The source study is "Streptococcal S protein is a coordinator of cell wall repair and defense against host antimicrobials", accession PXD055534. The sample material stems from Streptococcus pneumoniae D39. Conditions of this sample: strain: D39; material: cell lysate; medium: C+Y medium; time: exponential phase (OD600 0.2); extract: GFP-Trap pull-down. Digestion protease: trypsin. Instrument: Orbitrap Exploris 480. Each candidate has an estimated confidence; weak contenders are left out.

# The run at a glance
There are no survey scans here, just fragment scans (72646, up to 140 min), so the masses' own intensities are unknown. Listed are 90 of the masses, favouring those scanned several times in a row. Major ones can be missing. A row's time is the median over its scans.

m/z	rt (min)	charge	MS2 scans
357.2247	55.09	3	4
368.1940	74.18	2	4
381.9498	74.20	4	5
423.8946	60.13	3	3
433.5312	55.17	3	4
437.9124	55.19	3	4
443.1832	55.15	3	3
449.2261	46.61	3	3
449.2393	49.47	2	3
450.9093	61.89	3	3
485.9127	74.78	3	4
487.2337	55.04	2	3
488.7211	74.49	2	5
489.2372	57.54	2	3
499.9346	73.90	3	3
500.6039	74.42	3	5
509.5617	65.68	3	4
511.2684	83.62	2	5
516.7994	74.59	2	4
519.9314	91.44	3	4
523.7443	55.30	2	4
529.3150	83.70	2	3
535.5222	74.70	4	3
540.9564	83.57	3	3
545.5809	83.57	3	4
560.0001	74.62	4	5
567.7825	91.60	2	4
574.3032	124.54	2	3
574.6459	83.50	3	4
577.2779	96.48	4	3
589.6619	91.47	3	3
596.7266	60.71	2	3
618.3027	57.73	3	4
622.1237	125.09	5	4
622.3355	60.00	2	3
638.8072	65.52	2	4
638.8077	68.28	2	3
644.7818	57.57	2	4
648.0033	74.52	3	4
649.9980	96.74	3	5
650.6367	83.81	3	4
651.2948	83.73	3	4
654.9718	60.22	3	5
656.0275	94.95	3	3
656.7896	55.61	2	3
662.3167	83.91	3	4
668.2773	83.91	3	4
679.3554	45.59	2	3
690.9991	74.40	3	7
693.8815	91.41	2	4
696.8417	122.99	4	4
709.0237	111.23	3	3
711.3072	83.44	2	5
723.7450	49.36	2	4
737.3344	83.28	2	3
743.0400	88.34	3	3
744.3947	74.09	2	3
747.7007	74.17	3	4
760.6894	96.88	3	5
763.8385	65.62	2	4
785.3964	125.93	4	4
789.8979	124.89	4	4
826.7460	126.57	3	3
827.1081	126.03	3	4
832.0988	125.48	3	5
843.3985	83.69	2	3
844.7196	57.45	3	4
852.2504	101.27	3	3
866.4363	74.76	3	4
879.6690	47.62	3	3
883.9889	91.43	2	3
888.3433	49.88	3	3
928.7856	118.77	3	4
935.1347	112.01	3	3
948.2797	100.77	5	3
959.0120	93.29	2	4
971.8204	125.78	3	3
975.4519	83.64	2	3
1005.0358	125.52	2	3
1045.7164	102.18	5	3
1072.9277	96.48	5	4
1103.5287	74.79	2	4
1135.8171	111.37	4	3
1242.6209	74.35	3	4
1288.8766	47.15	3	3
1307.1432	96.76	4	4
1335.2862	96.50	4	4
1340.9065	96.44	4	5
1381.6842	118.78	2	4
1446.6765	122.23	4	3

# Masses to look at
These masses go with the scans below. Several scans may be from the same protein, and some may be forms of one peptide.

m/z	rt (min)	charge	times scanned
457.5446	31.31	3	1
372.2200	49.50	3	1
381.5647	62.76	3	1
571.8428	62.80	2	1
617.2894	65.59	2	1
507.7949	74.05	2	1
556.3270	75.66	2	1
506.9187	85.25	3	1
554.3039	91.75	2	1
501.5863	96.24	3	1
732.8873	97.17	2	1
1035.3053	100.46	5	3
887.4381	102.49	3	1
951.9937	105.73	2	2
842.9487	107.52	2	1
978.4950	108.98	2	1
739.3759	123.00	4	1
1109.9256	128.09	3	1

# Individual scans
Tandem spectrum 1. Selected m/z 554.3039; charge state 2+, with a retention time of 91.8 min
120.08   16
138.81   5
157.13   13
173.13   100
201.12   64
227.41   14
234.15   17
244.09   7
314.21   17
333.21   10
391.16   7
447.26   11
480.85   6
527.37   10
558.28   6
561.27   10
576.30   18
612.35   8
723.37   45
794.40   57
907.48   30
Matched peaks: 234.15: y2; 333.21: y3; 447.26: y4; 576.30: y5; 723.37: y6; 794.40: y7; 907.48: y8; 201.12: b2; 314.21: b3; 173.13: a2; 244.09: int EN; 391.16: int FEN; 120.08: immonium F
Candidates:
- SLLAFENVSK, probability 0.99

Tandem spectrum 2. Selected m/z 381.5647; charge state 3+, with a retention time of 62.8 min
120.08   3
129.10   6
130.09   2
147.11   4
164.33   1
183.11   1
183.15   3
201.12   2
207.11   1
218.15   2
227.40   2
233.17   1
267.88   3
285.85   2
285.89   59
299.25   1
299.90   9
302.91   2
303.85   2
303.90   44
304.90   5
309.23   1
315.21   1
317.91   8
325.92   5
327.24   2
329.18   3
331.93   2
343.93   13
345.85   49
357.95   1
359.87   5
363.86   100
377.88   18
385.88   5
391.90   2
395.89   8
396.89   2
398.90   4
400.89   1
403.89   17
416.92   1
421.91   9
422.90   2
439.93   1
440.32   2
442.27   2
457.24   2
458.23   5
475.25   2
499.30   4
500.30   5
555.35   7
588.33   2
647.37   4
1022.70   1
Matched peaks: 147.11: y1; 218.15: y2; 475.25: y4; 588.33: y5; 327.24: b3; 440.32: b4; 555.35: b5; 129.10: y1-H2O; 130.09: y1-NH3; 201.12: y2-NH3; 329.18: y3-H2O; 457.24: y4-H2O; 458.23: y4-NH3; 309.23: b3-H2O; 299.25: a3
Candidates:
- KVVLDLQEAK, probability 0.90

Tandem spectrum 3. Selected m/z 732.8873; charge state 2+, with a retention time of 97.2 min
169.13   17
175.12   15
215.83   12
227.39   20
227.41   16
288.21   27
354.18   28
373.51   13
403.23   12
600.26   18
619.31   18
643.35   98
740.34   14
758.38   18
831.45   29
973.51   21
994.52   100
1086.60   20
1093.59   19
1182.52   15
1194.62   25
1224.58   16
Matched peaks: 175.12: y1; 288.21: y2; 403.23: y3; 619.31: y5; 831.45: y7; 994.52: y8; 1093.59: y9; 1194.62: y10; 354.18: b4-H2O
Candidates:
- AAQTVYVLTDDLR, probability 0.99

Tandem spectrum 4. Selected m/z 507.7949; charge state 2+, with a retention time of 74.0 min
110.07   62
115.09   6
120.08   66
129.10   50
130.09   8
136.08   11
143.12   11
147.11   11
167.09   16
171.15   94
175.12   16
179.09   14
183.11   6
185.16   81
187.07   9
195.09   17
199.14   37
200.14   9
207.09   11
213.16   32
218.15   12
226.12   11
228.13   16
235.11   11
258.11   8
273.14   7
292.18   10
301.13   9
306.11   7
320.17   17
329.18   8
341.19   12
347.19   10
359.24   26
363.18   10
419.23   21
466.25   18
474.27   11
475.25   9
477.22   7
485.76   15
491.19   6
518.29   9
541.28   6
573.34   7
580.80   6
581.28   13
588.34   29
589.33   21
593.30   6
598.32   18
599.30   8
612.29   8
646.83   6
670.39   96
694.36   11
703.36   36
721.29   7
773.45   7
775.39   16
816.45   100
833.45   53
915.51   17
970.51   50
Compared with scan 2, this peptide measures about 128.10 Da lighter. The peaks in common include scan 2's y1, y2, y4 and y5. Shifted by that mass: scan 2's b3 to 199.14 (b2 here).
Matched peaks: 147.11: y1; 218.15: y2; 347.19: y3; 475.25: y4; 588.34: y5; 703.36: y6; 816.45: y7; 915.51: y8; 199.14: b2; 129.10: y1-H2O; 130.09: y1-NH3; 200.14: y2-H2O; 329.18: y3-H2O; 171.15: a2
Candidates:
- VVLDLQEAK, probability 0.99
Probable co-eluting peptide: VLNPQHYPVDLAR (3+), giving 175.12: y1; 213.16: b2; 359.24: y3; 474.27: y4; 670.39: y6; 833.45: y7; 970.51: y8

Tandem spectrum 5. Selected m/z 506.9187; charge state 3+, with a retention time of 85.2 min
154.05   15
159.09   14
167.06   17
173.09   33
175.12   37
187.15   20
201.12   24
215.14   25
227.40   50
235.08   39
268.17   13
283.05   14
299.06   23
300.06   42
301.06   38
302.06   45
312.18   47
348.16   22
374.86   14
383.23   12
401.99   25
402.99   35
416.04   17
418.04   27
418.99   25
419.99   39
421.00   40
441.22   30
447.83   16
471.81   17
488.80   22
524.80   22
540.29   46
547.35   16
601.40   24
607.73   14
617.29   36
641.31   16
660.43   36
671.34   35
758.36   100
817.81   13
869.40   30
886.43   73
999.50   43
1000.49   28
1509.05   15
Matched peaks: 175.12: y1; 312.18: y2; 441.22: y3; 540.29: y4; 671.34: y5; 758.36: y6; 886.43: y7; 999.50: y8; 617.29: y10²⁺; 173.09: b2; 869.40: y7-NH3; 268.17: b3-H2O; 348.16: int ISM(+15.99)
Candidates:
- ATISM(+15.99)IQSMVEHR, probability 0.99

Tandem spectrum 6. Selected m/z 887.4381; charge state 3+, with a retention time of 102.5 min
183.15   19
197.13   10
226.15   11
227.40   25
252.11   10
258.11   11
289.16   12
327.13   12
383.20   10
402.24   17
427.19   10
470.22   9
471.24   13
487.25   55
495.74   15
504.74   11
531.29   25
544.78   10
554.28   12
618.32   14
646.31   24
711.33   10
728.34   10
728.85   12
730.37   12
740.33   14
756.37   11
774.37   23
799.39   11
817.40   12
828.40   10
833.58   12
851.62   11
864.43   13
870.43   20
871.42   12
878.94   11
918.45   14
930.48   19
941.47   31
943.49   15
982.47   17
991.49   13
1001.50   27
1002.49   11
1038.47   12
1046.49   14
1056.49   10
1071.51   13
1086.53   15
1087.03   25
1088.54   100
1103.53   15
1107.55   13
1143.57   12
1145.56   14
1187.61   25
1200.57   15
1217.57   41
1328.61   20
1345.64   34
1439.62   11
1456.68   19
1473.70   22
Matched peaks: 289.16: y2; 402.24: y3; 531.29: y4; 646.31: y5; 774.37: y6; 1001.50: y8; 1217.57: y10; 1345.64: y11; 1473.70: y12; 1087.03: y19²⁺; 799.39: b7; 870.43: b8; 941.47: b9; 471.24: b9²⁺; 1088.54: b10; 544.78: b10²⁺; 1187.61: b11; 756.37: y6-H2O; 1328.61: y11-NH3; 1456.68: y12-NH3; 728.34: y12-H2O²⁺; 1071.51: b10-NH3; 1056.49: b19-H2O²⁺; 258.11: int QE
Candidates:
- IMKDPDVAAFVQQESLNQDELNR, probability 0.98

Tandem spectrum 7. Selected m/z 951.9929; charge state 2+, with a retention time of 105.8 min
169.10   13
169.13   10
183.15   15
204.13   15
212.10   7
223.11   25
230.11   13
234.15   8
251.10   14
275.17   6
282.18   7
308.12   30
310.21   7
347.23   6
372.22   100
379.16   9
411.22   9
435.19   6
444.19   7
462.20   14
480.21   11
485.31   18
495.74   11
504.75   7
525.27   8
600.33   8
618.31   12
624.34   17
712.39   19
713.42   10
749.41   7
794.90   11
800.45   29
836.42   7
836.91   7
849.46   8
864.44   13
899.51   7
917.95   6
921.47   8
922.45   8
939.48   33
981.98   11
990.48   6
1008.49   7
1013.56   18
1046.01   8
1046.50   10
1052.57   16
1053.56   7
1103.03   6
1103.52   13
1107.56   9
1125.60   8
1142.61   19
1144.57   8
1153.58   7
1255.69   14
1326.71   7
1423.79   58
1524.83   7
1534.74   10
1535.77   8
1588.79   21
Matched peaks: 204.13: y2; 275.17: y3; 372.22: y4; 485.31: y5; 600.33: y6; 713.42: y7; 800.45: y8; 899.51: y9; 1013.56: y10; 1142.61: y11; 1255.69: y12; 1326.71: y13; 1423.79: y14; 712.39: y14²⁺; 1524.83: y15; 251.10: b2; 308.12: b3; 379.16: b4; 480.21: b5; 462.20: b5-H2O; 223.11: a2; 169.10: int PA; 212.10: int GAT-H2O; 230.11: int GAT; 282.18: int PAL; 411.22: int PALE; 525.27: int PALEN; 624.34: int PALENV
Candidates:
- SYGATPALENVSLDIPAGK, probability 0.99

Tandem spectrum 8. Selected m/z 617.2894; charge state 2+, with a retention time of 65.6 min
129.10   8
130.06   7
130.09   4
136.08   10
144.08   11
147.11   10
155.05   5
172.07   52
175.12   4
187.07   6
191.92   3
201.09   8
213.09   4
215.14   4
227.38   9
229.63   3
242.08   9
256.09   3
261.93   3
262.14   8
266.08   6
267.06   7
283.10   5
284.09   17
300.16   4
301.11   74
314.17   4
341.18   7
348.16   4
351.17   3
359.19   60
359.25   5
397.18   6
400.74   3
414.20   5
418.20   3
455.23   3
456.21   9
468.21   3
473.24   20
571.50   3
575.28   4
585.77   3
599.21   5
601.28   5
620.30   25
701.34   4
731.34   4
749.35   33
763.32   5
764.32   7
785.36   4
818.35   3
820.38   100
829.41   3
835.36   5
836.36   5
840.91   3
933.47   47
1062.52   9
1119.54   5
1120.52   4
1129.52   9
Matched peaks: 147.11: y1; 262.14: y2; 359.19: y3; 473.24: y4; 620.30: y5; 749.35: y6; 820.38: y7; 933.47: y8; 1062.52: y9; 1119.54: y10; 172.07: b2; 301.11: b3; 414.20: b4; 129.10: y1-H2O; 130.09: y1-NH3; 341.18: y3-H2O; 455.23: y4-H2O; 456.21: y4-NH3; 731.34: y6-H2O; 155.05: b2-NH3; 283.10: b3-H2O; 284.09: b3-NH3; 468.21: b5-NH3; 144.08: a2; 187.07: int GE; 201.09: int AE; 213.09: int PD; 300.16: int GEI; 314.17: int EIA; 348.16: int AEF
Candidates:
- NGEIAEFNPDK, probability 0.99

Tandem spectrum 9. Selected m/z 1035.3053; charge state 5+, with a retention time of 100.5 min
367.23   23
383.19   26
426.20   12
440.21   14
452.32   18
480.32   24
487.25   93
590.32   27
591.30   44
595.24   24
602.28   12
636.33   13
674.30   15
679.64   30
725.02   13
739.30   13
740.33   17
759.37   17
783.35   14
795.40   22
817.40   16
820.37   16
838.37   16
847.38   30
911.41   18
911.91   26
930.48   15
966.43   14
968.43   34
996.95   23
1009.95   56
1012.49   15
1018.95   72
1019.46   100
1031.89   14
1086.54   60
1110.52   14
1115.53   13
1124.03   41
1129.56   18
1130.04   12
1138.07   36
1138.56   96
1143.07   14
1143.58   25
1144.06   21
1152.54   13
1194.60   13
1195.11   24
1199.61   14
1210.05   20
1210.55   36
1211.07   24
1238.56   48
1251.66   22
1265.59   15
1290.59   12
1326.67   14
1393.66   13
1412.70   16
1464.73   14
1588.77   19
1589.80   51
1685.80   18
Matched peaks: no ion series assigned
Candidates: no peptide assigned

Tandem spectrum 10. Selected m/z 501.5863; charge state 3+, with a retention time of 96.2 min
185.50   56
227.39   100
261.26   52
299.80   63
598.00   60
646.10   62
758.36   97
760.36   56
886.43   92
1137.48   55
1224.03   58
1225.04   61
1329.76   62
Matched peaks: 758.36: y6; 886.43: y7
Candidates:
- ATISMIQSMVEHR, probability 0.60

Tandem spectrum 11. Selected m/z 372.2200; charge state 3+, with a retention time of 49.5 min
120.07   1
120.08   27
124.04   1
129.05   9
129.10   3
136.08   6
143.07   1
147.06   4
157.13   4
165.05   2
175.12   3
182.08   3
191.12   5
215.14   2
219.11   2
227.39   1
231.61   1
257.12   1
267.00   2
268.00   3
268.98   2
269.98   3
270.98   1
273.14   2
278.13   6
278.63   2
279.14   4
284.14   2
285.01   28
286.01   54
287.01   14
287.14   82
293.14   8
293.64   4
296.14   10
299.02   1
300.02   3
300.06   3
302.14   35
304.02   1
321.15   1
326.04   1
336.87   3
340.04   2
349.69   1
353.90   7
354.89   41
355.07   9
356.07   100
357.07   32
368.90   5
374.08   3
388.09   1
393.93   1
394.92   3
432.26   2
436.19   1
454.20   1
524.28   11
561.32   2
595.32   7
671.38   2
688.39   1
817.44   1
Matched peaks: 688.39: y6; 817.44: y7; 129.10: y1-H2O; 671.38: y6-NH3; 595.32: b6-NH3; 157.13: a2
Candidates:
- AILEQGDKLK, probability 0.20
- AIIEQGDKLK, probability 0.20
Leucine and isoleucine cannot be told apart here.

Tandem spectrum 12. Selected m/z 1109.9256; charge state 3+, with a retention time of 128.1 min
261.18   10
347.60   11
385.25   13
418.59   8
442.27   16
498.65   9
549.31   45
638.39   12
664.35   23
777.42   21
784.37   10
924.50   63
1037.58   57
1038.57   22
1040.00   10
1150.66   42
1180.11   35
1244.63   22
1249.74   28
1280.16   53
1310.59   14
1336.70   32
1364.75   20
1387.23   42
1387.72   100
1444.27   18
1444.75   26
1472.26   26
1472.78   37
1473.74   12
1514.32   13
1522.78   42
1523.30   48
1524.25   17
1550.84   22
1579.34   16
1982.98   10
Matched peaks: 549.31: y4; 664.35: y5; 777.42: y6; 924.50: y7; 1037.58: y8; 1150.66: y9; 1249.74: y10; 1364.75: y11; 1180.11: y19²⁺; 1244.63: y20²⁺; 1280.16: y21²⁺; 1336.70: y22²⁺; 1387.23: y23²⁺; 1472.26: y25²⁺; 1522.78: y26²⁺; 1579.34: y27²⁺; 385.25: b4; 442.27: b5; 1550.84: b14; 638.39: b7-H2O; 1387.72: y23²⁺ 13C
Candidates:
- VALTGLTIAEYFRDVEGQDVLLFIDNIFR, probability 0.99

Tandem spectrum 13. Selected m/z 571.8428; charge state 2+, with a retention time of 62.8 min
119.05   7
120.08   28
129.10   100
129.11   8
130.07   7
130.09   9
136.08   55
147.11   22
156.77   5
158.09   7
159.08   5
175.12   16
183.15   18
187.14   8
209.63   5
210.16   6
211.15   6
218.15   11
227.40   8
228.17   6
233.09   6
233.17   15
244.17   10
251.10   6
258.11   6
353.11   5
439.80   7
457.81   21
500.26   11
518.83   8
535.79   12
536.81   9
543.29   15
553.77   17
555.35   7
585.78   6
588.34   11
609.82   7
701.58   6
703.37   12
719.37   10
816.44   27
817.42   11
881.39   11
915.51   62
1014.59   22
Same neutral mass as scan 2, in a different charge state and at about the same time. The peaks in common include that scan's b5, y1, y2 and y5.
Matched peaks: 147.11: y1; 218.15: y2; 588.34: y5; 703.37: y6; 816.44: y7; 915.51: y8; 1014.59: y9; 228.17: b2; 555.35: b5; 129.10: y1-H2O; 130.09: y1-NH3; 210.16: b2-H2O; 211.15: b2-NH3
Candidates:
- KVVLDLQEAK, probability 0.99

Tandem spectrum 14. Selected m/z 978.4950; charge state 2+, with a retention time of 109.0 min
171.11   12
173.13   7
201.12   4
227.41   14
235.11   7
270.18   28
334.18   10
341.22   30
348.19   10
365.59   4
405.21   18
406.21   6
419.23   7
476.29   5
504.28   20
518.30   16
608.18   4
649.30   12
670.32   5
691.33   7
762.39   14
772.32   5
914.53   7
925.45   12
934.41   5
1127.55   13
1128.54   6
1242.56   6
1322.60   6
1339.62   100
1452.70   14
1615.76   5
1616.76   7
Matched peaks: 406.21: y3; 649.30: y5; 762.39: y6; 925.45: y7; 1127.55: y9; 1242.56: y10; 1339.62: y11; 670.32: y11²⁺; 1452.70: y12; 1615.76: y13; 171.11: b2; 270.18: b3; 341.22: b4; 504.28: b5; 1322.60: y11-NH3; 334.18: int VAY; 348.19: int AYL; 1616.76: y13 13C
Candidates:
- AVVAYLPDTTYLNEQMK, probability 0.99

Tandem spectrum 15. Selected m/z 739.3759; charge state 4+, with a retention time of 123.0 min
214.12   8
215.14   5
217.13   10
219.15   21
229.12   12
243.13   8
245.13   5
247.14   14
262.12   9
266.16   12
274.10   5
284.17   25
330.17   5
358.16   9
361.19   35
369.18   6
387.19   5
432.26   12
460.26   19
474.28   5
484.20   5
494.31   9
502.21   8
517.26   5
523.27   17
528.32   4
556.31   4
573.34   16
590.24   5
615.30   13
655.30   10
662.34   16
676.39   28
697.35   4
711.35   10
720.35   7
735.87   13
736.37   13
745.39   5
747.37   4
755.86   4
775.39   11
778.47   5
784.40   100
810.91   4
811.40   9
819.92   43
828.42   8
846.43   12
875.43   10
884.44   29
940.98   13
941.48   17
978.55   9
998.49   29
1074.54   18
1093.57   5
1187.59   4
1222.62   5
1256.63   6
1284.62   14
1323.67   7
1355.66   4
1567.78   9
Matched peaks: 284.17: y2; 494.31: y4; 778.47: y6; 978.55: y8; 1093.57: y9; 1222.62: y10; 1323.67: y11; 662.34: y11²⁺; 735.87: y12²⁺; 1567.78: y13; 784.40: y13²⁺; 523.27: y13³⁺; 819.92: y14²⁺; 884.44: y15²⁺; 940.98: y16²⁺; 998.49: y17²⁺; 247.14: b2; 361.19: b3; 460.26: b4; 573.34: b5; 745.39: b7; 846.43: b8; 1074.54: b10; 266.16: y2-H2O; 775.39: y13-H2O²⁺; 810.91: y14-H2O²⁺; 811.40: y14-NH3²⁺; 875.43: y15-H2O²⁺; 556.31: b5-NH3; 828.42: b8-H2O; 219.15: a2; 432.26: a4; 214.12: int NV; 215.14: int TI; 217.13: int PF-CO; 229.12: int ID; 243.13: int LE; 245.13: int PF; 262.12: int FN; 274.10: int GDT; 330.17: int DTI; 358.16: int DLE; 387.19: int LGDT; 590.24: int PFTED; 736.37: y12²⁺ 13C; 941.48: y16²⁺ 13C
Candidates:
- VFNVLGDTIDLEAPFTEDAERQPIHK, probability 0.99

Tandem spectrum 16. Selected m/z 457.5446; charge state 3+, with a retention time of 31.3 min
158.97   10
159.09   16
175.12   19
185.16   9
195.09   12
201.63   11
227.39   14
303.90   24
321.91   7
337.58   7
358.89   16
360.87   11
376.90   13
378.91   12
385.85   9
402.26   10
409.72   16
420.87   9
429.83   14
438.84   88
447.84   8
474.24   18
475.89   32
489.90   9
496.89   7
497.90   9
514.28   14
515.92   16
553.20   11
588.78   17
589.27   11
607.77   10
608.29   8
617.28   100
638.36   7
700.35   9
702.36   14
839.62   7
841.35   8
Matched peaks: 175.12: y1; 402.26: y3; 201.63: y3²⁺; 409.72: y6²⁺; 474.24: y7²⁺; 588.78: y9²⁺; 617.28: y10²⁺; 195.09: b2; 553.20: b5; 514.28: y4-NH3; 700.35: y5-NH3; 608.29: y10-H2O²⁺; 159.09: immonium W
Candidates:
- HGNDETWEARR, probability 0.99

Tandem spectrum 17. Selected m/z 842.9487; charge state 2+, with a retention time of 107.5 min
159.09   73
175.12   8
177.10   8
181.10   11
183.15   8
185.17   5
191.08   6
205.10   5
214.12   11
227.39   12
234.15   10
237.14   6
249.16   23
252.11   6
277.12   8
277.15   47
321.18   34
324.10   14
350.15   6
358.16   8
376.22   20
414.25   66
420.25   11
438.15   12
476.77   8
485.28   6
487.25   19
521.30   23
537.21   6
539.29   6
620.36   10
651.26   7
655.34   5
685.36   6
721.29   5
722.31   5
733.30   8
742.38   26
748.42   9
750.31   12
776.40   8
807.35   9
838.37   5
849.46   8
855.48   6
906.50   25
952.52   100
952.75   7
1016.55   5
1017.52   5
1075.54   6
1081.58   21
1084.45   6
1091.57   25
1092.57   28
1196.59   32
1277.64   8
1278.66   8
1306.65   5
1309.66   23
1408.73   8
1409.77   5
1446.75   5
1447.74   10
Matched peaks: 175.12: y1; 414.25: y4; 685.36: y7; 742.38: y8; 855.48: y9; 952.52: y10; 476.77: y10²⁺; 1081.58: y11; 1196.59: y12; 1309.66: y13; 655.34: y13²⁺; 1408.73: y14; 277.15: b2; 376.22: b3; 249.16: a2; 214.12: int GGV; 358.16: int LDE
Candidates:
- LYVLDEPIGGVDPAAR, probability 0.99

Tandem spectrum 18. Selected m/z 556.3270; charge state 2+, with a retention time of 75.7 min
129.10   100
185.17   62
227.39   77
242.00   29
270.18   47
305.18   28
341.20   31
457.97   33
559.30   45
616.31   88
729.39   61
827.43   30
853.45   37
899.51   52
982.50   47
Matched peaks: 616.31: y7; 729.39: y8; 899.51: y10; 270.18: b3; 129.10: y1-H2O; 185.17: a2
Candidates:
- IVGLLGPNGSGK, probability 0.90

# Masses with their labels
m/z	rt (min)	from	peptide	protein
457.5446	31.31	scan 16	HGNDETWEARR	dnaI
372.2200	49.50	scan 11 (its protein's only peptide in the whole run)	AILEQGDKLK (only a guess)	araT, if the peptide is right (rests on one peptide)
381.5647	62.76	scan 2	KVVLDLQEAK	ATP-cone domain-containing protein (A0A0H2ZMP4)
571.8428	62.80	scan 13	KVVLDLQEAK	ATP-cone domain-containing protein (A0A0H2ZMP4)
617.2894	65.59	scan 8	NGEIAEFNPDK	ATP-cone domain-containing protein (A0A0H2ZMP4)
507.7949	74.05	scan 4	VVLDLQEAK	ATP-cone domain-containing protein (A0A0H2ZMP4)
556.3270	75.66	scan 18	IVGLLGPNGSGK	ABC transporter, ATP-binding protein (A0A0H2ZN68)
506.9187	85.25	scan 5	ATISM(+15.99)IQSMVEHR	ATP-cone domain-containing protein (A0A0H2ZMP4)
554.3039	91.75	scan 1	SLLAFENVSK	ABC transporter, ATP-binding protein (A0A0H2ZN68)
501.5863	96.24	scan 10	ATISMIQSMVEHR (uncertain)	ATP-cone domain-containing protein (A0A0H2ZMP4), if the peptide is right
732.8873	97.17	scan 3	AAQTVYVLTDDLR	ATP-cone domain-containing protein (A0A0H2ZMP4)
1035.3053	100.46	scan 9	unknown	-
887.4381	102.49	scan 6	IMKDPDVAAFVQQESLNQDELNR	dnaI
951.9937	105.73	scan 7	SYGATPALENVSLDIPAGK	ABC transporter, ATP-binding protein (A0A0H2ZN68)
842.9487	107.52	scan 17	LYVLDEPIGGVDPAAR	ABC transporter, ATP-binding protein (A0A0H2ZN68)
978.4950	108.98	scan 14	AVVAYLPDTTYLNEQMK	ABC transporter, ATP-binding protein (A0A0H2ZN68)
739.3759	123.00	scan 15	VFNVLGDTIDLEAPFTEDAERQPIHK	atpD
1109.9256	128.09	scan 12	VALTGLTIAEYFRDVEGQDVLLFIDNIFR	atpD

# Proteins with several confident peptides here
- Scans 1, 7, 14, 17 and 18: 5 peptides of ABC transporter, ATP-binding protein (SPD_1525, A0A0H2ZN68). These scans cover residues 2-42, 73-89 and 147-162 of its 231 residues.
- Scans 2, 3, 4, 5, 8 and 13: 5 peptides of ATP-cone domain-containing protein (SPD_0680, A0A0H2ZMP4). These scans cover residues 7-17, 25-37, 46-55 and 59-71 of its 112 residues. Scan 10 may belong here too.
- Scans 6 and 16: 2 peptides of Primosomal protein DnaI (dnaI, A0A0H2ZP53). These scans cover residues 24-46 and 268-278 of its 298 residues.
- Scans 12 and 15: 2 peptides of ATP synthase subunit beta (atpD, Q04HT9). These scans cover residues 92-117 and 225-253 of its 468 residues.